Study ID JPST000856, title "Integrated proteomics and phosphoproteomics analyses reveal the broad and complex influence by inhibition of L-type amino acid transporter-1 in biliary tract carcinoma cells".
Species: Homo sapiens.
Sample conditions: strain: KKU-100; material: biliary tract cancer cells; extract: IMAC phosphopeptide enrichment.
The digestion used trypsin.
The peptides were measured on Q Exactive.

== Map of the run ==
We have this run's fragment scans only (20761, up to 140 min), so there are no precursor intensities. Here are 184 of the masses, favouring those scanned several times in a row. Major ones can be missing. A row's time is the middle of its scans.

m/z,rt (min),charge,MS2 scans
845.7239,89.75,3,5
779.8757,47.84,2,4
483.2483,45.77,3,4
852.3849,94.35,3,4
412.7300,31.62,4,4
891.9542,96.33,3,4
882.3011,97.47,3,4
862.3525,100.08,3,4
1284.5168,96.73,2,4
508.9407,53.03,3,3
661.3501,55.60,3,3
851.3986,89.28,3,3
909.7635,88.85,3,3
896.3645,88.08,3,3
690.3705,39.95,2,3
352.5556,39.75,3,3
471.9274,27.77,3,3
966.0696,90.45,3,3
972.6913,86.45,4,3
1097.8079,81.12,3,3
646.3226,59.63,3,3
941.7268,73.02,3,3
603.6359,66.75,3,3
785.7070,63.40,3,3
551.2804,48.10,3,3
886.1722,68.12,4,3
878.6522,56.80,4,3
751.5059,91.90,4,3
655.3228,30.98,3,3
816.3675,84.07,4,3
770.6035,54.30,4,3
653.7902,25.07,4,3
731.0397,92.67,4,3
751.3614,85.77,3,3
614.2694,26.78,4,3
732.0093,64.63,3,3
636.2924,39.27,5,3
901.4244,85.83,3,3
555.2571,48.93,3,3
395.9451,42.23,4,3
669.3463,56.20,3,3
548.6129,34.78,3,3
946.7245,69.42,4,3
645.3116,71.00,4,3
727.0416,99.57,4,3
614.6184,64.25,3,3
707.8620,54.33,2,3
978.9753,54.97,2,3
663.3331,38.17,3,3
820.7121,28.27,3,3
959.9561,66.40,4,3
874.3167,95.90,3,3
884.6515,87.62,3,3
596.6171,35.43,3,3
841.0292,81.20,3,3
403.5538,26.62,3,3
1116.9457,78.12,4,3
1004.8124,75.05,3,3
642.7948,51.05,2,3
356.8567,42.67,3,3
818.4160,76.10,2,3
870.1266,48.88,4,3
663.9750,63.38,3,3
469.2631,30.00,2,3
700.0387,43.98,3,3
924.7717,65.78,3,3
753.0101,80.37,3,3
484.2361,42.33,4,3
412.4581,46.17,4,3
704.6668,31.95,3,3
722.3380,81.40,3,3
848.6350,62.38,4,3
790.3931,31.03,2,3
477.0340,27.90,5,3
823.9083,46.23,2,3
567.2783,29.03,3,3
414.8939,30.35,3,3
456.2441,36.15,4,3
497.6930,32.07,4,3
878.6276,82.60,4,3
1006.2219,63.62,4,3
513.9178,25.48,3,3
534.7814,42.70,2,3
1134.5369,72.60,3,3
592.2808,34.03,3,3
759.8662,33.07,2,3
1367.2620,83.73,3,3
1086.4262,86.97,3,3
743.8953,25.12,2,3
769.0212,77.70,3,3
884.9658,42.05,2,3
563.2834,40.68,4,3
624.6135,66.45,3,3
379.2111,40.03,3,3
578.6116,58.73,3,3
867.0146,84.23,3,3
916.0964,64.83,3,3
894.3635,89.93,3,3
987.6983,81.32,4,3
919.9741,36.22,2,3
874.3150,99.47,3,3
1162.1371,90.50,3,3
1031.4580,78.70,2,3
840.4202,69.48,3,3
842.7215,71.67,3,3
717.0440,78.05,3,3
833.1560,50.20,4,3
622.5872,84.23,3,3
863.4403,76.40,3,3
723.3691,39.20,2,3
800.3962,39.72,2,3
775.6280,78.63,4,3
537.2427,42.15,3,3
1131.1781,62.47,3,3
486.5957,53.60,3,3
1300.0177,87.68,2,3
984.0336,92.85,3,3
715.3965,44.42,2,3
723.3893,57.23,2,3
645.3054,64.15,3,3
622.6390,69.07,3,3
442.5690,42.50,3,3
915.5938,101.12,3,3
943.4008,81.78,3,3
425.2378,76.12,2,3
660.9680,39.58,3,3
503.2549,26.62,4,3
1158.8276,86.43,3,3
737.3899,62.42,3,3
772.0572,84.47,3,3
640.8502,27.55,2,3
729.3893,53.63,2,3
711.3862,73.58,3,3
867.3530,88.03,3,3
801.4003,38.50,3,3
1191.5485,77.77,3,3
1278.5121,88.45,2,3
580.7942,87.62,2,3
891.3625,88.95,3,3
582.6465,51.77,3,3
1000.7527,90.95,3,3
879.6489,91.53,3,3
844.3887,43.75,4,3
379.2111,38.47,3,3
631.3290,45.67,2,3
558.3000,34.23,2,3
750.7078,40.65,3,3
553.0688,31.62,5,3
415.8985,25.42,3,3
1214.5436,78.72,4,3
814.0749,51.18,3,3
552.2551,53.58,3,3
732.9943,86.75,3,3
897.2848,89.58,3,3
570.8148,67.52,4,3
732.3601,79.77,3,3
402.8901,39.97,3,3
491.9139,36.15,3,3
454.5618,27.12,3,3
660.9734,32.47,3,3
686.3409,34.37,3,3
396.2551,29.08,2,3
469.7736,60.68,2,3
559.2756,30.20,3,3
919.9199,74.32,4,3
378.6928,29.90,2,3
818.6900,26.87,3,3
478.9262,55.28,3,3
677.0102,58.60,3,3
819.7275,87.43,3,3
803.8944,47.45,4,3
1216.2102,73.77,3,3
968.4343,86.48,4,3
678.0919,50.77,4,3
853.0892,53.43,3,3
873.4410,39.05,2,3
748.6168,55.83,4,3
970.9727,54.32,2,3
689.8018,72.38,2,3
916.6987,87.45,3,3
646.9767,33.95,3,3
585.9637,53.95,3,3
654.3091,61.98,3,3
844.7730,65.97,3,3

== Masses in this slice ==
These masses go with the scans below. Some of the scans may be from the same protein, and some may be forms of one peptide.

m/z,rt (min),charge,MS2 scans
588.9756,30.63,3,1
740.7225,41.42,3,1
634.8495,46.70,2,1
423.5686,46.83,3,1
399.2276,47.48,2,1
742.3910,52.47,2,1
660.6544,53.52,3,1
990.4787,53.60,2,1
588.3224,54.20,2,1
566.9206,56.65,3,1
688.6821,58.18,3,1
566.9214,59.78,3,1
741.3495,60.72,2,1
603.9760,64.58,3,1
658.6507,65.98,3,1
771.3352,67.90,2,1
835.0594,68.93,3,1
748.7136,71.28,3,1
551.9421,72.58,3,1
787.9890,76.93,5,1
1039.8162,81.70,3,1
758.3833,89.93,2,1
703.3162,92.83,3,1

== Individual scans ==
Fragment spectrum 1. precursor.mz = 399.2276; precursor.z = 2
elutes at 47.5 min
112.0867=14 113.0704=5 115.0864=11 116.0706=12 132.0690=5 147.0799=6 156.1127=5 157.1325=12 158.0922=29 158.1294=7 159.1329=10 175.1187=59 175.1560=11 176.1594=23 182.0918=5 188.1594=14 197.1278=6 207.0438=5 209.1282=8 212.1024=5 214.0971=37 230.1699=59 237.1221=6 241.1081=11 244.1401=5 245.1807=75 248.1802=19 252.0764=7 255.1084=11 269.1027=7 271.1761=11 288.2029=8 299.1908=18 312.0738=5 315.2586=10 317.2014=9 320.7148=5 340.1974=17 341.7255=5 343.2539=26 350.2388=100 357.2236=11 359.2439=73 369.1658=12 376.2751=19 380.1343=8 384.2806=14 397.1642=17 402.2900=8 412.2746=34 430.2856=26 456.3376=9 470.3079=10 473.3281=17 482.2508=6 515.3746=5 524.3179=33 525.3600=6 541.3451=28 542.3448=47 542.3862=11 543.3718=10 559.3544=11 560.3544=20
ID: none found

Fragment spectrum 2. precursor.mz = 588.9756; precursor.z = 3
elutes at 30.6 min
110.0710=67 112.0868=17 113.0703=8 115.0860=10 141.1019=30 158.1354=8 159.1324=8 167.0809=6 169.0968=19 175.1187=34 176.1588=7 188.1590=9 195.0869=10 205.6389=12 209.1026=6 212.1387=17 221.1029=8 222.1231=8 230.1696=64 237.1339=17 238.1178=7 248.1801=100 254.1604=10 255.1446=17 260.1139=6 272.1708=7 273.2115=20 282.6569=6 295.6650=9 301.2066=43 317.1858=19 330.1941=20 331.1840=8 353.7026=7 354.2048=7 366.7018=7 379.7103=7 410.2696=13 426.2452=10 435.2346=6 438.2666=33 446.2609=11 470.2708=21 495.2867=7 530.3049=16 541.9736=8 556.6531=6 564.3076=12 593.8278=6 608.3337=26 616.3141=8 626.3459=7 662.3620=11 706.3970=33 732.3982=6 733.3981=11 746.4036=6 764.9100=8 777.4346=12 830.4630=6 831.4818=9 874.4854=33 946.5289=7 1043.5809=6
ID: [TMT6plex]-AHTS[Phospho]PAPAPRPTPR
ID confidence: 70%
Competing matches: [TMT6plex]-AHT[Phospho]SPAPAPRPTPR (prob. 25%)
From: Arf-GAP with Rho-GAP domain, ANK repeat and PH domain-containing protein 1 (ARAP1, Q96P48)
What each peak is under the best match: 110.0710 -> H immonium, 112.0868 -> R-NH3 immonium, 175.1187 -> y1, 230.1696 -> intact tag, 254.1604 -> y2-H2O, 255.1446 -> y2-NH3, 272.1708 -> y2, 273.2115 -> a1, 301.2066 -> b1, 353.7026 -> y6-NH3²⁺, 410.2696 -> a2, 438.2666 -> b2, 446.2609 -> y8²⁺, 470.2708 -> y4, 530.3049 -> y10²⁺, 608.3337 -> b4-H3PO4, 706.3970 -> y6-NH3, 777.4346 -> y7-NH3, 874.4854 -> y8-NH3

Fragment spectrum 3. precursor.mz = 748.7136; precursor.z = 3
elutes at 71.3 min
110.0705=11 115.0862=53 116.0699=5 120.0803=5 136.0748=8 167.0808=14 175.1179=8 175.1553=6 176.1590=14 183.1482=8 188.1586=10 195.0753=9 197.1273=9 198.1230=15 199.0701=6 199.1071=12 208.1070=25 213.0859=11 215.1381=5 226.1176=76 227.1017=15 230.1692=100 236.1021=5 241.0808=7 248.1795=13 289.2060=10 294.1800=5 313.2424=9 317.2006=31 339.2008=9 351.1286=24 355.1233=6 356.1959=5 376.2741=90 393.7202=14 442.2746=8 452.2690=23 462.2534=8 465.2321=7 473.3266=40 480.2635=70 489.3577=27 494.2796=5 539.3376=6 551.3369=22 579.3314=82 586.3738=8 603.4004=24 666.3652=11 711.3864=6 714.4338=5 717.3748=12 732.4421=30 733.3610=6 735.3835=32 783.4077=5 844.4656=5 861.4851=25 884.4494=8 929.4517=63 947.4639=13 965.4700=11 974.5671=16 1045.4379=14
ID: [TMT6plex]-SYVSS[Phospho]PDPQLEENLK[TMT6plex]
ID confidence: 98%
From: Probable ribonuclease ZC3H12C (ZC3H12C, Q9C0D7)
What each peak is: 136.0748 -> Y immonium, 198.1230 -> int. PQ-CO, 213.0859 -> int. PD, 226.1176 -> int. PQ, 230.1692 -> intact tag, 289.2060 -> a1, 317.2006 -> b1, 339.2008 -> int. PQL, 376.2741 -> y1, 452.2690 -> a2, 462.2534 -> b2-H2O, 480.2635 -> b2, 489.3577 -> y2, 551.3369 -> a3, 579.3314 -> b3, 586.3738 -> y3-NH3, 603.4004 -> y3, 666.3652 -> b4, 714.4338 -> y4-H2O, 732.4421 -> y4, 735.3835 -> b5-H3PO4, 844.4656 -> y5-NH3, 861.4851 -> y5, 947.4639 -> b7-H3PO4, 974.5671 -> y6, 1045.4379 -> b7

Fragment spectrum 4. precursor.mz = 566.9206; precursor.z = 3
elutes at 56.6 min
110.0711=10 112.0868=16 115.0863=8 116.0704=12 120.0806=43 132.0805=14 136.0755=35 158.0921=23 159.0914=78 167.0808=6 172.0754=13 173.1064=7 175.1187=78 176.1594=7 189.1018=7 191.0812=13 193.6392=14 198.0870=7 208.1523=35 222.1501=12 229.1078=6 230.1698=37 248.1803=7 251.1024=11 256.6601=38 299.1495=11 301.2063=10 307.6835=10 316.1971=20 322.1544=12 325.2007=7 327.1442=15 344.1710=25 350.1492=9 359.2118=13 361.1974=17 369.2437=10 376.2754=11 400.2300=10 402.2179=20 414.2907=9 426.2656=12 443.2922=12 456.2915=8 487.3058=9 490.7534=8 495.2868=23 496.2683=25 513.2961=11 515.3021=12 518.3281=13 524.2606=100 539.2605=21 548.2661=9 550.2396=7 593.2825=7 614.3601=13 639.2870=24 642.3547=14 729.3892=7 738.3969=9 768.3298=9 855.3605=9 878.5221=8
ID: [TMT6plex]-RGSFSSEN[Deamidated]Y[Phospho]WR
ID confidence: 15%
Competing matches: [TMT6plex]-RGS[Phospho]FSSENYWR via the M+1 peak (prob. 10%)
From: RNA demethylase ALKBH5 (ALKBH5, Q6P6C2), if the peptide is right
What each peak is under the best match: 112.0868 -> R-NH3 immonium, 120.0806 -> F immonium, 136.0755 -> Y immonium, 158.0921 -> y1-NH3, 159.0914 -> W immonium, 175.1187 -> y1, 193.6392 -> b1²⁺, 222.1501 -> b2²⁺, 230.1698 -> intact tag, 256.6601 -> b3-H2O²⁺, 344.1710 -> y2-NH3, 361.1974 -> y2, 426.2656 -> b2-NH3, 443.2922 -> b2, 490.7534 -> b7²⁺, 513.2961 -> b3-NH3, 539.2605 -> b8-H2O²⁺, 548.2661 -> b8²⁺

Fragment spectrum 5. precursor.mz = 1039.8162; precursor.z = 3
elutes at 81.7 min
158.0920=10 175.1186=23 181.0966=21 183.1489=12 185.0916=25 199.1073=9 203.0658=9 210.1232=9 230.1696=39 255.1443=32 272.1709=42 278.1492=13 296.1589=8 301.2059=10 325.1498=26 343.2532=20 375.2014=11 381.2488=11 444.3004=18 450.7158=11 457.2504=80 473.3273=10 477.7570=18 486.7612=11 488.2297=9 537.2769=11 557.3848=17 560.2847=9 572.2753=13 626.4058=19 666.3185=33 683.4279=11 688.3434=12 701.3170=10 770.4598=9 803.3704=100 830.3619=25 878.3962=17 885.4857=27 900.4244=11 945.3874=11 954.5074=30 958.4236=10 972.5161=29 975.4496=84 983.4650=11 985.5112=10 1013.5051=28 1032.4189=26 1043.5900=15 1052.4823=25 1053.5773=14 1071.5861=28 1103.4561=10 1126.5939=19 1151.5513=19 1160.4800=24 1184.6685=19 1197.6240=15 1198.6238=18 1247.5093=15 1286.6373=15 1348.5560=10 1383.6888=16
ID: [TMT6plex]-LTLS[Phospho]GSDSVILGDTTTSGASDEEDGQPR
ID confidence: 70%
Competing matches: [TMT6plex]-LTLSGS[Phospho]DSVILGDTTTSGASDEEDGQPR (prob. 30%)
From: Serine incorporator 3 (SERINC3, Q13530)
What each peak is under the best match: 158.0920 -> y1-NH3, 175.1186 -> y1, 203.0658 -> int. SD, 230.1696 -> intact tag, 255.1443 -> y2-NH3, 272.1709 -> y2, 343.2532 -> b1, 444.3004 -> b2, 457.2504 -> y4, 557.3848 -> b3, 572.2753 -> y5, 626.4058 -> b4-H3PO4, 683.4279 -> b5-H3PO4, 701.3170 -> y6, 770.4598 -> b6-H3PO4, 830.3619 -> y7, 885.4857 -> b7-H3PO4, 945.3874 -> y8, 972.5161 -> b8-H3PO4, 983.4650 -> b7, 1032.4189 -> y9, 1052.4823 -> b8-H2O, 1071.5861 -> b9-H3PO4, 1103.4561 -> y10, 1151.5513 -> b9-H2O, 1160.4800 -> y11, 1184.6685 -> b10-H3PO4, 1247.5093 -> y12, 1348.5560 -> y13

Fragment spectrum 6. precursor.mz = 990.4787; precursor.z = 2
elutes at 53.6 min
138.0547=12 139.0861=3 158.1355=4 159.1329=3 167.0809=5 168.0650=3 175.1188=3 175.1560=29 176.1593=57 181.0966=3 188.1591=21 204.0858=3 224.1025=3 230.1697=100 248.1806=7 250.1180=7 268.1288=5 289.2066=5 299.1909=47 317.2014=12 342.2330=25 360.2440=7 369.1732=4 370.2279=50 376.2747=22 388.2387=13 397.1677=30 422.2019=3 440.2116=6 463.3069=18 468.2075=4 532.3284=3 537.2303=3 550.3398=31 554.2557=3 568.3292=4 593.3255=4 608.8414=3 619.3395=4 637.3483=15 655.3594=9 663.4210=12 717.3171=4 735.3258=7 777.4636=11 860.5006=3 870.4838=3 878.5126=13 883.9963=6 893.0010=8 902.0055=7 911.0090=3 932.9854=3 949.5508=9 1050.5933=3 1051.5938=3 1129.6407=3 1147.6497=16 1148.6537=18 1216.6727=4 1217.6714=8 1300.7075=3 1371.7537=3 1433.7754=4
ID: [TMT6plex]-S[Phospho]APTS[Phospho]PTATNISSK[TMT6plex]
ID confidence: 85%
Competing matches: [TMT6plex]-SAPT[Phospho]S[Phospho]PTATNISSK[TMT6plex] (prob. 10%)
From: Inactive tyrosine-protein kinase PEAK1 (PEAK1, Q9H792)
What each peak is under the best match: 230.1697 -> intact tag, 369.1732 -> a1, 370.2279 -> b2-H3PO4, 376.2747 -> y1, 397.1677 -> b1, 440.2116 -> a2, 463.3069 -> y2, 468.2075 -> b2, 532.3284 -> y3-H2O, 550.3398 -> y3, 568.3292 -> b4-H3PO4, 608.8414 -> y10-H3PO4²⁺, 663.4210 -> y4, 735.3258 -> b5-H3PO4, 777.4636 -> y5, 860.5006 -> y6-H2O, 878.5126 -> y6, 949.5508 -> y7, 1050.5933 -> y8, 1051.5938 -> y8 iso1, 1129.6407 -> y9-H2O, 1147.6497 -> y9, 1148.6537 -> y9 iso1, 1216.6727 -> y10-H3PO4

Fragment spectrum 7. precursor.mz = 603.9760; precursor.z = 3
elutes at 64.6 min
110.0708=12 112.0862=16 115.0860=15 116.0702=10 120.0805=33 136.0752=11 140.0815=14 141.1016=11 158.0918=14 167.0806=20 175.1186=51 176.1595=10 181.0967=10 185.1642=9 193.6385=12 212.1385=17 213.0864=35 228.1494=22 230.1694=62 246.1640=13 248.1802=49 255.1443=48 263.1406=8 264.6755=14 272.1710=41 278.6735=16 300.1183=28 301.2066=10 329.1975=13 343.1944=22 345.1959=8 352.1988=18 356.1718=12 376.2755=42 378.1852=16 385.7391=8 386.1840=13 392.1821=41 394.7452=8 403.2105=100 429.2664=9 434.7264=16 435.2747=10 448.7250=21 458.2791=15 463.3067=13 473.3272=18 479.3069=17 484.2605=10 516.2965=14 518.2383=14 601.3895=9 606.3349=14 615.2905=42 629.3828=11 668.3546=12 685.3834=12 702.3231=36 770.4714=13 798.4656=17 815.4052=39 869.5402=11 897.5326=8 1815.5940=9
ID: [TMT6plex]-RS[Phospho]TELVLSPDMPR
ID confidence: 85%
Competing matches: [TMT6plex]-RST[Phospho]ELVLSPDMPR (prob. 15%)
From: RB1-inducible coiled-coil protein 1 (RB1CC1, Q8TDY2)
What each peak is under the best match: 112.0862 -> R-NH3 immonium, 158.0918 -> y1-NH3, 175.1186 -> y1, 193.6385 -> b1²⁺, 213.0864 -> int. PD, 228.1494 -> b2-H3PO4²⁺, 230.1694 -> intact tag, 255.1443 -> y2-NH3, 272.1710 -> y2, 278.6735 -> b3-H3PO4²⁺, 300.1183 -> int. SPD, 343.1944 -> b4-H3PO4²⁺, 386.1840 -> y3-NH3, 392.1821 -> b4²⁺, 403.2105 -> y3, 448.7250 -> b5²⁺, 518.2383 -> y4, 615.2905 -> y5, 685.3834 -> b4-H3PO4, 702.3231 -> y6, 798.4656 -> b5-H3PO4, 815.4052 -> y7, 897.5326 -> b6-H3PO4

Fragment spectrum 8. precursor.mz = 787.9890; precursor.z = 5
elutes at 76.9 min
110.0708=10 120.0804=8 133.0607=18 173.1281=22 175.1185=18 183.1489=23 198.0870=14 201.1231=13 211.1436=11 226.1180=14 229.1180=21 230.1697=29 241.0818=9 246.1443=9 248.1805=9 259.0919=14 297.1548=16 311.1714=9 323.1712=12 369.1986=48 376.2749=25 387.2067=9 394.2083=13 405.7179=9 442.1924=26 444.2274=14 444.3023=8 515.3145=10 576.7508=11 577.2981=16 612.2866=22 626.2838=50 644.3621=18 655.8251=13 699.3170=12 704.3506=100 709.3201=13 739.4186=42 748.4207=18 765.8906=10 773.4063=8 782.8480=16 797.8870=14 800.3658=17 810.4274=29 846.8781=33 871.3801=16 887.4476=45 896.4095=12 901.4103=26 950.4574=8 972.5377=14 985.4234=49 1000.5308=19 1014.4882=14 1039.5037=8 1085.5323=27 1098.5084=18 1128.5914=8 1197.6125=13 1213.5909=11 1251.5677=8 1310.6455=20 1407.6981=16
ID: [TMT6plex]-ERPES[Phospho]PM[Oxidation]VPSEQVVEEAVPLPPQALTTSQDGHR
ID confidence: 99%
From: FK506-binding protein 15 (FKBP15, Q5T1M5)
What each peak is: 110.0708 -> H immonium, 175.1185 -> y1, 183.1489 -> int. PL-CO, 201.1231 -> int. VE-CO, 211.1436 -> int. PL, 226.1180 -> int. PQ, 229.1180 -> int. VE, 230.1697 -> intact tag, 241.0818 -> int. EE-H2O, 259.0919 -> int. EE, 297.1548 -> int. PQA, 323.1712 -> int. PPQ, 369.1986 -> y3, 394.2083 -> int. PPQA, 405.7179 -> b5-H3PO4²⁺, 442.1924 -> int. PSEQ, 515.3145 -> b2, 576.7508 -> b7²⁺, 577.2981 -> b8-H3PO4²⁺, 612.2866 -> y5, 626.2838 -> b8²⁺, 655.8251 -> y12²⁺, 699.3170 -> y6, 704.3506 -> y13²⁺, 709.3201 -> b10-H2O²⁺, 782.8480 -> b11²⁺, 797.8870 -> b12-H3PO4²⁺, 800.3658 -> y7, 810.4274 -> b5-H3PO4, 846.8781 -> b12²⁺, 896.4095 -> b13²⁺, 901.4103 -> y8, 1014.4882 -> y9, 1085.5323 -> y10, 1213.5909 -> y11, 1251.5677 -> b8, 1310.6455 -> y12, 1407.6981 -> y13

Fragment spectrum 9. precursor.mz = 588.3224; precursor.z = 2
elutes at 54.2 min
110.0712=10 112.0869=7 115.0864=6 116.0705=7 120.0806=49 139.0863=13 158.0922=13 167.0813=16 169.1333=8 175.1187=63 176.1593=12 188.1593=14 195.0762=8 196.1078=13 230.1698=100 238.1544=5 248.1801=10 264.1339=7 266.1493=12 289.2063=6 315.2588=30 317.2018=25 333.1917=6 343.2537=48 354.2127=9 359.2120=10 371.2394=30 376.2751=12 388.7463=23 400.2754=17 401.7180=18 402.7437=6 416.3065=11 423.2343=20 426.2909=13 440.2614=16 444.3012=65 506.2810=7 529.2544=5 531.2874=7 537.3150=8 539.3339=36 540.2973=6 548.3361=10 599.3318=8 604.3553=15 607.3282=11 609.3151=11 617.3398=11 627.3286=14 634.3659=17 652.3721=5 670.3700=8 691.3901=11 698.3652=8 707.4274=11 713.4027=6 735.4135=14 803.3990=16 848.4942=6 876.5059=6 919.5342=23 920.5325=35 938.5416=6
ID: [TMT6plex]-LTPPS[Phospho]PVR
ID confidence: 99%
From: Protein phosphatase 1 regulatory subunit 35 (PPP1R35, Q8TAP8)
What each peak is: 112.0869 -> R-NH3 immonium, 158.0922 -> y1-NH3, 175.1187 -> y1, 230.1698 -> intact tag, 315.2588 -> a1, 343.2537 -> b1, 354.2127 -> y3-NH3, 371.2394 -> y3, 416.3065 -> a2, 426.2909 -> b2-H2O, 440.2614 -> y4-H3PO4, 444.3012 -> b2, 537.3150 -> y5-H3PO4, 539.3339 -> precursor-H3PO4²⁺, 634.3659 -> y6-H3PO4, 707.4274 -> b5-H3PO4, 735.4135 -> y7-H3PO4

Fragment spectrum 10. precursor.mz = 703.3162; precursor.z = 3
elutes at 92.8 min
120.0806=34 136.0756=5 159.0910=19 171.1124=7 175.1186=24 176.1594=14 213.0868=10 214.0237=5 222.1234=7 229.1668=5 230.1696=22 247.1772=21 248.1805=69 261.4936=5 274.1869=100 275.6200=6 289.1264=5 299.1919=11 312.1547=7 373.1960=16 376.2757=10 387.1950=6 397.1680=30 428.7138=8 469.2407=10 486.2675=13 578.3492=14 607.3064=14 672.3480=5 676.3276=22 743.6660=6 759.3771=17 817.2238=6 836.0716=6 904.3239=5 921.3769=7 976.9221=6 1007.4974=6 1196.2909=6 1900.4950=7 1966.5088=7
ID: [TMT6plex]-S[Phospho]PLS[Phospho]PTETFSWPDVR
ID confidence: 98%
From: Pleckstrin homology domain-containing family G member 3 (PLEKHG3, A1L390)
What each peak is: 120.0806 -> F immonium, 159.0910 -> W immonium, 175.1186 -> y1, 213.0868 -> int. PD, 230.1696 -> intact tag, 274.1869 -> y2, 312.1547 -> int. PDV, 397.1680 -> b1, 469.2407 -> y4-NH3, 486.2675 -> y4, 607.3064 -> b3, 672.3480 -> y5, 676.3276 -> b4-H3PO4, 759.3771 -> y6, 1007.4974 -> y8

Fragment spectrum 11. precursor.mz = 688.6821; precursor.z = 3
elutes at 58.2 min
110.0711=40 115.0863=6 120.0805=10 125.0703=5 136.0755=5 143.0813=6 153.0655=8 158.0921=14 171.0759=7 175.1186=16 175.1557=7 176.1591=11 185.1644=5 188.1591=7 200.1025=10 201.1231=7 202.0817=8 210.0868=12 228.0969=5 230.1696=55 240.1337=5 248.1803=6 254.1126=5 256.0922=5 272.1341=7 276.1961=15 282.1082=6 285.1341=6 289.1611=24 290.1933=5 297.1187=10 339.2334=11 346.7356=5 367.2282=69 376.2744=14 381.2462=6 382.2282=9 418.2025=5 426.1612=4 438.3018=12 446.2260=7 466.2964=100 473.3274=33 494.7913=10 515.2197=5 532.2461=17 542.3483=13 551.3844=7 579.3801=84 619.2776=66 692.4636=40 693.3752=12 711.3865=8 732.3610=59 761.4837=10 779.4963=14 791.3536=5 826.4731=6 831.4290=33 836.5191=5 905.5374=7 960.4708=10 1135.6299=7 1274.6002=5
ID: [TMT6plex]-HVILSGS[Phospho]TEVISNEGGR
ID confidence: 55%
Competing matches: [TMT6plex]-HVILSGST[Phospho]EVISNEGGR (prob. 45%)
From: Inactive tyrosine-protein kinase PEAK1 (PEAK1, Q9H792)
What each peak is under the best match: 110.0711 -> H immonium, 158.0921 -> y1-NH3, 175.1186 -> y1, 201.1231 -> int. LS, 202.0817 -> int. SN, 230.1696 -> intact tag, 272.1341 -> y3-NH3, 289.1611 -> y3, 290.1933 -> b3²⁺, 339.2334 -> a1, 346.7356 -> b4²⁺, 367.2282 -> b1, 381.2462 -> b5-H2O²⁺, 418.2025 -> y4, 438.3018 -> a2, 466.2964 -> b2, 515.2197 -> y5-NH3, 532.2461 -> y5, 551.3844 -> a3, 579.3801 -> b3, 619.2776 -> y6, 692.4636 -> b4, 732.3610 -> y7, 761.4837 -> b5-H2O, 779.4963 -> b5, 791.3536 -> y15-NH3²⁺, 831.4290 -> y8, 836.5191 -> b6, 905.5374 -> b7-H3PO4, 960.4708 -> y9, 1135.6299 -> b9-H3PO4, 1274.6002 -> y13-H3PO4

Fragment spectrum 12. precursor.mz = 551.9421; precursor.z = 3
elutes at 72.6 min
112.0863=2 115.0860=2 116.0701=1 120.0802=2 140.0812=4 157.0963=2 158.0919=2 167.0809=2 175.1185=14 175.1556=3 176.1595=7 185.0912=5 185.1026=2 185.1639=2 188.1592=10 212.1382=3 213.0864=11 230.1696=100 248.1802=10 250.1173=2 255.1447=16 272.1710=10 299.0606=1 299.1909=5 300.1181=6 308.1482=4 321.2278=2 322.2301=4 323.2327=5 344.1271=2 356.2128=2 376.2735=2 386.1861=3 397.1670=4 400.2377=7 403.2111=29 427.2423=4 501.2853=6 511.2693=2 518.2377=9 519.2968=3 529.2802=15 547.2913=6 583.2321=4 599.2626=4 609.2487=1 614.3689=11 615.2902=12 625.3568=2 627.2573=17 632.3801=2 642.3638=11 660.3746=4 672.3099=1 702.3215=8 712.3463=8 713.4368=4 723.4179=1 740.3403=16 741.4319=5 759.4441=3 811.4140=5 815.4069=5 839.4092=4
Against scan 7, the neutral mass is about 156.10 Da lighter. Recurring here: scan 7's y1, y2, y3, y4, y5, y6 and y7.
ID: [TMT6plex]-S[Phospho]TELVLSPDMPR
ID confidence: 95%
From: RB1-inducible coiled-coil protein 1 (RB1CC1, Q8TDY2)
What each peak is: 112.0863 -> R-NH3 immonium, 157.0963 -> int. SP-CO, 158.0919 -> y1-NH3, 167.0809 -> int. SP-H2O, 175.1185 -> y1, 185.0912 -> int. SP, 213.0864 -> int. PD, 230.1696 -> intact tag, 255.1447 -> y2-NH3, 272.1710 -> y2, 300.1181 -> int. SPD, 308.1482 -> y5²⁺, 344.1271 -> int. PDM, 386.1861 -> y3-NH3, 397.1670 -> b1, 400.2377 -> b2-H3PO4, 403.2111 -> y3, 518.2377 -> y4, 529.2802 -> b3-H3PO4, 599.2626 -> a3, 609.2487 -> b3-H2O, 615.2902 -> y5, 627.2573 -> b3, 642.3638 -> b4-H3PO4, 702.3215 -> y6, 712.3463 -> a4, 740.3403 -> b4, 741.4319 -> b5-H3PO4, 811.4140 -> a5, 815.4069 -> y7, 839.4092 -> b5

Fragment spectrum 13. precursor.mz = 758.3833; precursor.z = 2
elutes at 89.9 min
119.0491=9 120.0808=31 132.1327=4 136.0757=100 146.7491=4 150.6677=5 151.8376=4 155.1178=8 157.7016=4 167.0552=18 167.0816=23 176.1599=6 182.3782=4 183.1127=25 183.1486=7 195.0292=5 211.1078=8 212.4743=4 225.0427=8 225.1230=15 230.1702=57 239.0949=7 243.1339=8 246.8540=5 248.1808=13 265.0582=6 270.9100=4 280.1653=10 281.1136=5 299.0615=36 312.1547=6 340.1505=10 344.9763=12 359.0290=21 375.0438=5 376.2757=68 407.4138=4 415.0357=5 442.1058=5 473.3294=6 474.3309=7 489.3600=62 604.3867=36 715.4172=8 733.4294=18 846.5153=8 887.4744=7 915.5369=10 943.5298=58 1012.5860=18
ID: [Acetyl]-SLYPS[Phospho]LEDLK[TMT6plex]
ID confidence: 98%
From: Syntenin-1 (SDCBP, O00560) (or a close relative)
What each peak is: 136.0757 -> Y immonium, 225.1230 -> b2-H2O, 230.1702 -> intact tag, 243.1339 -> b2, 265.0582 -> int. PS[Phospho], 376.2757 -> y1, 489.3600 -> y2, 604.3867 -> y3, 715.4172 -> y4-H2O, 733.4294 -> y4, 846.5153 -> y5, 915.5369 -> y6-H3PO4, 1012.5860 -> y7-H3PO4

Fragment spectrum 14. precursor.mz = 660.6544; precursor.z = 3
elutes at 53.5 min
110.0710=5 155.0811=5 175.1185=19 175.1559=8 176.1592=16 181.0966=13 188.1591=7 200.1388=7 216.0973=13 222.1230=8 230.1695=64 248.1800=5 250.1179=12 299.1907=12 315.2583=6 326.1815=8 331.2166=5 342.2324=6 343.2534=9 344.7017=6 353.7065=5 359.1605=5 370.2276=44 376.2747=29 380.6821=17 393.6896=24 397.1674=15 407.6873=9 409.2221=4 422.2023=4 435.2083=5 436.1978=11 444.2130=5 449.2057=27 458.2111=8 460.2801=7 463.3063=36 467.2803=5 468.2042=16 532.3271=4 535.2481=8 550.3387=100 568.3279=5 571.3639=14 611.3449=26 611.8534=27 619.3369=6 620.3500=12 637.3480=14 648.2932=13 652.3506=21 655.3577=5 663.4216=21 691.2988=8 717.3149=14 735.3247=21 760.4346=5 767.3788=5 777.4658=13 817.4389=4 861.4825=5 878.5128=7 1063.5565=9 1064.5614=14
Same neutral mass as scan 6, in a different charge state and at about the same time. Shared peaks include that scan's b1, b2, y1, y2, y3, y4, y5 and y6.
ID: [TMT6plex]-S[Phospho]APTS[Phospho]PTATNISSK[TMT6plex]
ID confidence: 70%
Competing matches: [TMT6plex]-S[Phospho]APTSPT[Phospho]ATNISSK[TMT6plex] (prob. 25%)
From: Inactive tyrosine-protein kinase PEAK1 (PEAK1, Q9H792)
What each peak is under the best match: 230.1695 -> intact tag, 370.2276 -> b2-H3PO4, 376.2747 -> y1, 397.1674 -> b1, 463.3063 -> y2, 467.2803 -> b3-H3PO4, 468.2042 -> b2, 532.3271 -> y3-H2O, 550.3387 -> y3, 568.3279 -> b4-H3PO4, 648.2932 -> b4-H2O, 663.4216 -> y4, 735.3247 -> b5-H3PO4, 760.4346 -> y5-NH3, 777.4658 -> y5, 861.4825 -> y6-NH3, 878.5128 -> y6

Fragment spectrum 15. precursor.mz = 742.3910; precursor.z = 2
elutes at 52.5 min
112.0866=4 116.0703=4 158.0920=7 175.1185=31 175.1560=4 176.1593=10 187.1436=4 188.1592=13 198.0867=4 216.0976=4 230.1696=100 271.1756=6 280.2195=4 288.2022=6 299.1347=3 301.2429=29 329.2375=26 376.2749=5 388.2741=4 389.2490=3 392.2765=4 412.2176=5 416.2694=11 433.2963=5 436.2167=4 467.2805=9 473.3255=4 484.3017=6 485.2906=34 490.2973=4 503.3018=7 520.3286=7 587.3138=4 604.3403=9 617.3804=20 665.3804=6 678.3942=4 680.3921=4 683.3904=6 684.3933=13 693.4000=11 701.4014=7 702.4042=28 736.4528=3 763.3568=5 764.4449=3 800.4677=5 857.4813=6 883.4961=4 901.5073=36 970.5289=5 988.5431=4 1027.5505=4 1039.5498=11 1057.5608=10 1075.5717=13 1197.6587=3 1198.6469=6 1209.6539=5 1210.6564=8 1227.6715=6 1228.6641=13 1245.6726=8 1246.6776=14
ID: [TMT6plex]-VSS[Phospho]PTVNTTLR
ID confidence: 98%
From: Kinesin light chain 4 (KLC4, Q9NSK0)
What each peak is: 112.0866 -> R-NH3 immonium, 158.0920 -> y1-NH3, 175.1185 -> y1, 230.1696 -> intact tag, 271.1756 -> y2-NH3, 288.2022 -> y2, 301.2429 -> a1, 329.2375 -> b1, 388.2741 -> a2, 389.2490 -> y3, 412.2176 -> int. PTVN, 416.2694 -> b2, 485.2906 -> b3-H3PO4, 490.2973 -> y4, 587.3138 -> y5-NH3, 604.3403 -> y5, 683.3904 -> b5-H3PO4, 693.4000 -> precursor-H3PO4²⁺, 763.3568 -> b5-H2O, 883.4961 -> y8-H2O, 901.5073 -> y8, 970.5289 -> y9-H3PO4, 1057.5608 -> y10-H3PO4

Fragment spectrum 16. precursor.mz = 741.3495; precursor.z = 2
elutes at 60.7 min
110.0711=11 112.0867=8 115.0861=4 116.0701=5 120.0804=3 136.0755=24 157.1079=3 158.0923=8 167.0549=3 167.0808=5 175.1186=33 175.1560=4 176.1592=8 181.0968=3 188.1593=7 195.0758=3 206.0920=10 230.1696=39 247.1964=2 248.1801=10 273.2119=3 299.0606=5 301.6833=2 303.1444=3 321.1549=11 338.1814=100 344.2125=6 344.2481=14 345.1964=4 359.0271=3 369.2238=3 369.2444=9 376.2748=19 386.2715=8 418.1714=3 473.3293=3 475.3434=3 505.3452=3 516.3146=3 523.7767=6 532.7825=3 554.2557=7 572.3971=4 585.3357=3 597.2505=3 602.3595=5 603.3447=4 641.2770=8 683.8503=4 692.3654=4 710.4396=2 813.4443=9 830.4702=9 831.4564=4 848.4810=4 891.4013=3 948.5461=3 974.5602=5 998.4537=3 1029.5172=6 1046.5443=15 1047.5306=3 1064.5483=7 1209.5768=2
ID: [TMT6plex]-RFSLDT[Phospho]DYR
ID confidence: 85%
Competing matches: [TMT6plex]-RFS[Phospho]LDTDYR (prob. 15%)
From: Probable ribonuclease ZC3H12C (ZC3H12C, Q9C0D7)
What each peak is under the best match: 112.0867 -> R-NH3 immonium, 120.0804 -> F immonium, 136.0755 -> Y immonium, 157.1079 -> y1-H2O, 158.0923 -> y1-NH3, 175.1186 -> y1, 230.1696 -> intact tag, 321.1549 -> y2-NH3, 338.1814 -> y2, 386.2715 -> b1, 505.3452 -> a2, 516.3146 -> b2-NH3, 523.7767 -> b7-H3PO4²⁺, 602.3595 -> b3-H2O, 603.3447 -> b3-NH3, 692.3654 -> precursor-H3PO4²⁺, 830.4702 -> b5-H2O, 831.4564 -> b5-NH3, 848.4810 -> b5, 998.4537 -> y8-H3PO4, 1046.5443 -> b7-H3PO4

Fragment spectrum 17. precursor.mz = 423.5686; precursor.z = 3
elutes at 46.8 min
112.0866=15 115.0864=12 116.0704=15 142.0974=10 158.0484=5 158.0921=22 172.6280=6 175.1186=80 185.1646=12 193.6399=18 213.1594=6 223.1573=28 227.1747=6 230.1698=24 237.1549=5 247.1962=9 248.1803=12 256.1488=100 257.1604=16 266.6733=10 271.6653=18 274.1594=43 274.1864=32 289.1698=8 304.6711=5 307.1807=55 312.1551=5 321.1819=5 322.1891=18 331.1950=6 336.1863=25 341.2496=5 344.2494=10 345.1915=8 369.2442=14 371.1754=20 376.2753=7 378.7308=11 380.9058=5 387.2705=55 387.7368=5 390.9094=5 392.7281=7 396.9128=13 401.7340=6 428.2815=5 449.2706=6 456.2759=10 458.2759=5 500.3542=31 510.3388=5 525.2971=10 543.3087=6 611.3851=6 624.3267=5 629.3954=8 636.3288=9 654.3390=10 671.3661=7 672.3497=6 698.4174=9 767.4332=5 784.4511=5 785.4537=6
ID: [TMT6plex]-RSS[Phospho]ELLVR
ID confidence: 98%
From: Kinesin light chain 4 (KLC4, Q9NSK0)
What each peak is: 112.0866 -> R-NH3 immonium, 158.0921 -> y1-NH3, 175.1186 -> y1, 193.6399 -> b1²⁺, 230.1698 -> intact tag, 237.1549 -> b2²⁺, 257.1604 -> y2-NH3, 271.6653 -> b3-H3PO4²⁺, 274.1864 -> y2, 336.1863 -> b4-H3PO4²⁺, 387.2705 -> y3, 390.9094 -> precursor-H3PO4³⁺, 392.7281 -> b5-H3PO4²⁺, 449.2706 -> b6-H3PO4²⁺, 456.2759 -> b2-NH3, 500.3542 -> y4, 611.3851 -> y5-H2O, 629.3954 -> y5, 671.3661 -> b4-H3PO4, 698.4174 -> y6-H3PO4, 784.4511 -> b5-H3PO4, 785.4537 -> y7-H3PO4

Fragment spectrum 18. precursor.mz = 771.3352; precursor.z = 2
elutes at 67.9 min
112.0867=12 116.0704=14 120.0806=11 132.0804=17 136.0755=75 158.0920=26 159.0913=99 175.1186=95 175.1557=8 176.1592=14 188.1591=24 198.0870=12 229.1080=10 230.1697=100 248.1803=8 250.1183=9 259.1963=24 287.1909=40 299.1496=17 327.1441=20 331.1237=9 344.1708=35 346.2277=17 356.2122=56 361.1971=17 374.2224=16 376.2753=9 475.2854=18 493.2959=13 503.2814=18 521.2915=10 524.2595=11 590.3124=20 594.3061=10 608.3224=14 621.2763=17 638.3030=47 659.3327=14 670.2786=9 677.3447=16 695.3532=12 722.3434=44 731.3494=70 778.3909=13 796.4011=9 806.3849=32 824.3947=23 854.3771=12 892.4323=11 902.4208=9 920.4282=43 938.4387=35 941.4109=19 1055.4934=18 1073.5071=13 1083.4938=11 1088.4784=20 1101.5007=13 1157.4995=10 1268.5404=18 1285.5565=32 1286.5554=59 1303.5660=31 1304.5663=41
ID: [TMT6plex]-GS[Phospho]FSSENYWR
ID confidence: 95%
From: RNA demethylase ALKBH5 (ALKBH5, Q6P6C2)
What each peak is: 112.0867 -> R-NH3 immonium, 120.0806 -> F immonium, 136.0755 -> Y immonium, 158.0920 -> y1-NH3, 159.0913 -> W immonium, 175.1186 -> y1, 230.1697 -> intact tag, 259.1963 -> a1, 287.1909 -> b1, 331.1237 -> int. SEN, 344.1708 -> y2-NH3, 356.2122 -> b2-H3PO4, 361.1971 -> y2, 503.2814 -> b3-H3PO4, 524.2595 -> y3, 590.3124 -> b4-H3PO4, 621.2763 -> y4-NH3, 638.3030 -> y4, 670.2786 -> b4-H2O, 677.3447 -> b5-H3PO4, 722.3434 -> precursor-H3PO4²⁺, 806.3849 -> b6-H3PO4, 854.3771 -> y6, 920.4282 -> b7-H3PO4, 941.4109 -> y7, 1083.4938 -> b8-H3PO4, 1088.4784 -> y8, 1157.4995 -> y9-H3PO4

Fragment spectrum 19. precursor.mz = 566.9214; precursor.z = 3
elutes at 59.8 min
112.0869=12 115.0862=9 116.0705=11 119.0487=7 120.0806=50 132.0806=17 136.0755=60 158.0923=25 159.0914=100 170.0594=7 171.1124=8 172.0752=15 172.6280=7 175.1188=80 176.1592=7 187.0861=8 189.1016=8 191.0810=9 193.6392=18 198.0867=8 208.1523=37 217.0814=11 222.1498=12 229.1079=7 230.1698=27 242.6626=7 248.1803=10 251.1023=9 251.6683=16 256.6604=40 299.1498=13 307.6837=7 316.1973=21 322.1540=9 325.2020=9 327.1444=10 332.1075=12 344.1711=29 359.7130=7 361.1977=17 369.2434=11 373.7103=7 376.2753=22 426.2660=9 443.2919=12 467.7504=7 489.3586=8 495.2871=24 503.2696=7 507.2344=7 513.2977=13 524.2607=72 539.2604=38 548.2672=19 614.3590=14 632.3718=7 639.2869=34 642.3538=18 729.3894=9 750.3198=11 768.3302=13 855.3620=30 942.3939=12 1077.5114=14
Compared with scan 18, the neutral mass is about 157.09 Da heavier. Shared peaks include that scan's y1, y2 and y3.
ID: [TMT6plex]-RGSFS[Phospho]SEN[Deamidated]YWR
ID confidence: 60%
From: RNA demethylase ALKBH5 (ALKBH5, Q6P6C2), if the peptide is right
What each peak is: 112.0869 -> R-NH3 immonium, 120.0806 -> F immonium, 136.0755 -> Y immonium, 158.0923 -> y1-NH3, 159.0914 -> W immonium, 175.1188 -> y1, 193.6392 -> b1²⁺, 217.0814 -> int. SE, 222.1498 -> b2²⁺, 230.1698 -> intact tag, 256.6604 -> b3-H2O²⁺, 332.1075 -> int. SEN[Deamidated], 344.1711 -> y2-NH3, 361.1977 -> y2, 373.7103 -> b5-H3PO4²⁺, 426.2660 -> b2-NH3, 443.2919 -> b2, 507.2344 -> y3-NH3, 513.2977 -> b3-NH3, 524.2607 -> y3, 539.2604 -> b8-H3PO4²⁺, 639.2869 -> y4, 750.3198 -> y5-H2O, 768.3302 -> y5, 855.3620 -> y6, 1077.5114 -> b8-H3PO4

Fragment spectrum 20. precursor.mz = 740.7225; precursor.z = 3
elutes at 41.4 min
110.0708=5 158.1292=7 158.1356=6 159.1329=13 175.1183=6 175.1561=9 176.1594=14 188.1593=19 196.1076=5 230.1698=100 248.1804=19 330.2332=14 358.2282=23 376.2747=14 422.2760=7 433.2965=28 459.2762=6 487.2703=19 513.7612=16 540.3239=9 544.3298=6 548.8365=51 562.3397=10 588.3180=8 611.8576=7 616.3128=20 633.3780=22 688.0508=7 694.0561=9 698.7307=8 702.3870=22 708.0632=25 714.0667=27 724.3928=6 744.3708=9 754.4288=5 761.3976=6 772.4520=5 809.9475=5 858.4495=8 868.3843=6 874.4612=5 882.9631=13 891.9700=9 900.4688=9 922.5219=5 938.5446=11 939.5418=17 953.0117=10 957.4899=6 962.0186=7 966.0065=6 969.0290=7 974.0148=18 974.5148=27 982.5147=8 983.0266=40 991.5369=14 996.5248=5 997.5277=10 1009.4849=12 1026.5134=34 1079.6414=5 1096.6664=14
ID: [TMT6plex]-QEEQRGS[Phospho]PPLRAEGK[TMT6plex]
ID confidence: 99%
From: Ganglioside-induced differentiation-associated protein 1 (GDAP1, Q8TB36)
What each peak is: 230.1698 -> intact tag, 330.2332 -> a1, 358.2282 -> b1, 376.2747 -> y1, 433.2965 -> y2, 459.2762 -> a2, 487.2703 -> b2, 513.7612 -> b7-H3PO4²⁺, 540.3239 -> y8-NH3²⁺, 544.3298 -> y3-H2O, 548.8365 -> y8²⁺, 562.3397 -> y3, 588.3180 -> a3, 611.8576 -> y10-H3PO4²⁺, 616.3128 -> b3, 633.3780 -> y4, 708.0632 -> precursor-H3PO4³⁺, 744.3708 -> b4, 772.4520 -> y5-NH3, 858.4495 -> y13-H2O²⁺, 900.4688 -> b5, 957.4899 -> b6, 1026.5134 -> b7-H3PO4, 1079.6414 -> y8-NH3, 1096.6664 -> y8

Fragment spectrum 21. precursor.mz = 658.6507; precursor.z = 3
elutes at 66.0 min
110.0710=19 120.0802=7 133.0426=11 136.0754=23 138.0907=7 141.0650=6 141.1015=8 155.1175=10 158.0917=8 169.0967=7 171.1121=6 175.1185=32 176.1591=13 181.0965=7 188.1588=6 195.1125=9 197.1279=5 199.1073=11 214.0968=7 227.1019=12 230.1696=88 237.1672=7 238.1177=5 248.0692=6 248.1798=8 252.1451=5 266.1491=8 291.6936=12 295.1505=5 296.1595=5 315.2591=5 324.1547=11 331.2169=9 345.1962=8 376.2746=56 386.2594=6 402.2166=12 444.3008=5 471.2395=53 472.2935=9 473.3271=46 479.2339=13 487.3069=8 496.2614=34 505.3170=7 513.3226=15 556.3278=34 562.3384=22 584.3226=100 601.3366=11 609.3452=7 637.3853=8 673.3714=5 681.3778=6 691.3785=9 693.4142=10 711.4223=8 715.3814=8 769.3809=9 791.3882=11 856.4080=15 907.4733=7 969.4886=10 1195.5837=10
ID: [TMT6plex]-DGS[Phospho]LPPELSC[Carbamidomethyl]IPSHR
ID confidence: 99%
From: FK506-binding protein 15 (FKBP15, Q5T1M5)
What each peak is: 110.0710 -> H immonium, 133.0426 -> C(cam) immonium, 158.0917 -> y1-NH3, 175.1185 -> y1, 230.1696 -> intact tag, 295.1505 -> y2-NH3, 324.1547 -> int. PPE, 345.1962 -> b1, 402.2166 -> b2, 471.2395 -> b3-H3PO4, 479.2339 -> y4-NH3, 496.2614 -> y4, 584.3226 -> b4-H3PO4, 609.3452 -> y5, 681.3778 -> b5-H3PO4, 769.3809 -> y6, 856.4080 -> y7, 907.4733 -> b7-H3PO4, 969.4886 -> y8, 1195.5837 -> y10

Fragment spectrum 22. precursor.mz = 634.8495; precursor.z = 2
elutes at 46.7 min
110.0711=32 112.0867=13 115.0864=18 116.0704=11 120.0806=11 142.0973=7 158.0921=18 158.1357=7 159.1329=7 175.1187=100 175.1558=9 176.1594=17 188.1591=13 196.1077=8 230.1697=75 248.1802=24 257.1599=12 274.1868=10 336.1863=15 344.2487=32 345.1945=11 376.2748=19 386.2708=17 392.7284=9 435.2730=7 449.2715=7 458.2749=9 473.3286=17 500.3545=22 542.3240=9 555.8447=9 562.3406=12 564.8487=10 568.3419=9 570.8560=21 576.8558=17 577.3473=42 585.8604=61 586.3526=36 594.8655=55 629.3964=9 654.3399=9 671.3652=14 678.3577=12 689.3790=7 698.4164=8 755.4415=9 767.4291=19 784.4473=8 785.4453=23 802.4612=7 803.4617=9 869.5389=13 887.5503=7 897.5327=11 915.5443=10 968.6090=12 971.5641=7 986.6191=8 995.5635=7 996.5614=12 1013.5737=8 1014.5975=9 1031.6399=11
Same neutral mass as scan 17, in a different charge state and at about the same time. Recurring here: scan 17's y1, y2, y4 and y5.
ID: [TMT6plex]-RSS[Phospho]ELLVR
ID confidence: 85%
Competing matches: [TMT6plex]-RS[Phospho]SELLVR (prob. 10%)
From: Kinesin light chain 4 (KLC4, Q9NSK0)
What each peak is under the best match: 112.0867 -> R-NH3 immonium, 158.0921 -> y1-NH3, 175.1187 -> y1, 230.1697 -> intact tag, 257.1599 -> y2-NH3, 274.1868 -> y2, 336.1863 -> b4-H3PO4²⁺, 386.2708 -> b1, 392.7284 -> b5-H3PO4²⁺, 449.2715 -> b6-H3PO4²⁺, 500.3545 -> y4, 542.3240 -> b3-H3PO4, 585.8604 -> precursor-H3PO4²⁺, 629.3964 -> y5, 671.3652 -> b4-H3PO4, 698.4164 -> y6-H3PO4, 784.4473 -> b5-H3PO4, 785.4453 -> y7-H3PO4, 897.5327 -> b6-H3PO4

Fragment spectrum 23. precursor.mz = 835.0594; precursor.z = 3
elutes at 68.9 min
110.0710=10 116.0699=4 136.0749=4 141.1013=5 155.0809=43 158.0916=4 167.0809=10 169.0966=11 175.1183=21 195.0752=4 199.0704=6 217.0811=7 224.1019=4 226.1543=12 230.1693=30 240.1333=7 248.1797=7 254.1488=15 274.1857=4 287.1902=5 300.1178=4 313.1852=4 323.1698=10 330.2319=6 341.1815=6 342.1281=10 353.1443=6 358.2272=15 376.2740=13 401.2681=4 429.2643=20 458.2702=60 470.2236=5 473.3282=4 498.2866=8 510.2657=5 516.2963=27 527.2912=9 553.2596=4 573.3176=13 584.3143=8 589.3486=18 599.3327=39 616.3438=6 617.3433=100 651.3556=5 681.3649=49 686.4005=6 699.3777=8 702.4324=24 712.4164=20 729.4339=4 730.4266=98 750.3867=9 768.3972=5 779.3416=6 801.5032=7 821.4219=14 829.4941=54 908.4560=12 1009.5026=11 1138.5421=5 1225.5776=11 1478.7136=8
ID: [TMT6plex]-GAASTLVPGVSETS[Phospho]ASPGS[Phospho]PSVR
ID confidence: 40%
Competing matches: [TMT6plex]-GAASTLVPGVSET[Phospho]SASPGS[Phospho]PSVR (prob. 25%); [TMT6plex]-GAASTLVPGVS[Phospho]ETSASPGS[Phospho]PSVR (prob. 20%); [TMT6plex]-GAASTLVPGVSETSAS[Phospho]PGS[Phospho]PSVR (prob. 10%)
From: Helicase SRCAP (SRCAP, Q6ZRS2)
What each peak is under the best match: 155.0809 -> int. PG, 158.0916 -> y1-NH3, 175.1183 -> y1, 199.0704 -> int. SE-H2O, 217.0811 -> int. SE, 230.1693 -> intact tag, 254.1488 -> int. VPG, 274.1857 -> y2, 287.1902 -> b1, 330.2319 -> a2, 341.1815 -> int. PGVS, 358.2272 -> b2, 401.2681 -> a3, 429.2643 -> b3, 458.2702 -> y4, 470.2236 -> int. PGVSE, 498.2866 -> b4-H2O, 516.2963 -> b4, 527.2912 -> y5-H3PO4, 584.3143 -> y6-H3PO4, 589.3486 -> a5, 599.3327 -> b5-H2O, 617.3433 -> b5, 681.3649 -> y7-H3PO4, 702.4324 -> a6, 712.4164 -> b6-H2O, 730.4266 -> b6, 768.3972 -> y8-H3PO4, 779.3416 -> y7, 801.5032 -> a7, 829.4941 -> b7

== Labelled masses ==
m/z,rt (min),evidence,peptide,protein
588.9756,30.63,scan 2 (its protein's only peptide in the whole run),[TMT6plex]-AHTS[Phospho]PAPAPRPTPR (site uncertain),ARAP1 (rests on one peptide)
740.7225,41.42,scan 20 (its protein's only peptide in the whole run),[TMT6plex]-QEEQRGS[Phospho]PPLRAEGK[TMT6plex],GDAP1 (rests on one peptide)
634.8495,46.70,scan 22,[TMT6plex]-RSS[Phospho]ELLVR (site uncertain),KLC4
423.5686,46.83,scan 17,[TMT6plex]-RSS[Phospho]ELLVR,KLC4
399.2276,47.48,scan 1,unassigned,-
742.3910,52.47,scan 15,[TMT6plex]-VSS[Phospho]PTVNTTLR,KLC4
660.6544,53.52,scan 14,[TMT6plex]-S[Phospho]APTS[Phospho]PTATNISSK[TMT6plex] (site uncertain),PEAK1
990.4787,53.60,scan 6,[TMT6plex]-S[Phospho]APTS[Phospho]PTATNISSK[TMT6plex] (site uncertain),PEAK1
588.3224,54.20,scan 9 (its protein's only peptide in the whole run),[TMT6plex]-LTPPS[Phospho]PVR,PPP1R35 (rests on one peptide)
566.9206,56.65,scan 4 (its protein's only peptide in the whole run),[TMT6plex]-RGSFSSEN[Deamidated]Y[Phospho]WR (only a guess),"ALKBH5, if the peptide is right (rests on one peptide)"
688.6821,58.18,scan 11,[TMT6plex]-HVILSGS[Phospho]TEVISNEGGR (site uncertain),PEAK1
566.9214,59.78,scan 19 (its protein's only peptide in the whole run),[TMT6plex]-RGSFS[Phospho]SEN[Deamidated]YWR (uncertain),"ALKBH5, if the peptide is right (rests on one peptide)"
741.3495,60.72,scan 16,[TMT6plex]-RFSLDT[Phospho]DYR (site uncertain),ZC3H12C
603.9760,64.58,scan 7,[TMT6plex]-RS[Phospho]TELVLSPDMPR (site uncertain),RB1CC1
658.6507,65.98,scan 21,[TMT6plex]-DGS[Phospho]LPPELSC[Carbamidomethyl]IPSHR,FKBP15
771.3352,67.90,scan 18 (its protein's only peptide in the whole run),[TMT6plex]-GS[Phospho]FSSENYWR,ALKBH5 (rests on one peptide)
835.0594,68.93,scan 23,[TMT6plex]-GAASTLVPGVSETS[Phospho]ASPGS[Phospho]PSVR (site uncertain),SRCAP
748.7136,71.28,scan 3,[TMT6plex]-SYVSS[Phospho]PDPQLEENLK[TMT6plex],ZC3H12C
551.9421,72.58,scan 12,[TMT6plex]-S[Phospho]TELVLSPDMPR,RB1CC1
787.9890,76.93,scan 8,[TMT6plex]-ERPES[Phospho]PM[Oxidation]VPSEQVVEEAVPLPPQALTTSQDGHR,FKBP15
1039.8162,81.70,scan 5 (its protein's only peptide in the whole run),[TMT6plex]-LTLS[Phospho]GSDSVILGDTTTSGASDEEDGQPR (site uncertain),SERINC3 (rests on one peptide)
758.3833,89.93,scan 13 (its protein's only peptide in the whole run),[Acetyl]-SLYPS[Phospho]LEDLK[TMT6plex],SDCBP (or a close relative) (rests on one peptide)
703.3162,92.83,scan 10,[TMT6plex]-S[Phospho]PLS[Phospho]PTETFSWPDVR,PLEKHG3

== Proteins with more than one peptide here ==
- Scans 3 and 16: 2 peptides of Probable ribonuclease ZC3H12C (ZC3H12C, Q9C0D7). These scans cover residues 610-618 and 647-661 of its 883 residues.
- Scans 6, 11 and 14: 2 peptides of Inactive tyrosine-protein kinase PEAK1 (PEAK1, Q9H792). These scans cover residues 208-224 and 568-581 of its 1746 residues.
- Scans 7 and 12: 2 peptides of RB1-inducible coiled-coil protein 1 (RB1CC1, Q8TDY2). These scans cover residues 236-248 of its 1594 residues.
- Scans 8 and 21: 2 peptides of FK506-binding protein 15 (FKBP15, Q5T1M5). These scans cover residues 975-1007 and 1022-1036 of its 1219 residues.
- Scans 15, 17 and 22: 2 peptides of Kinesin light chain 4 (KLC4, Q9NSK0). These scans cover residues 458-468 and 564-571 of its 619 residues.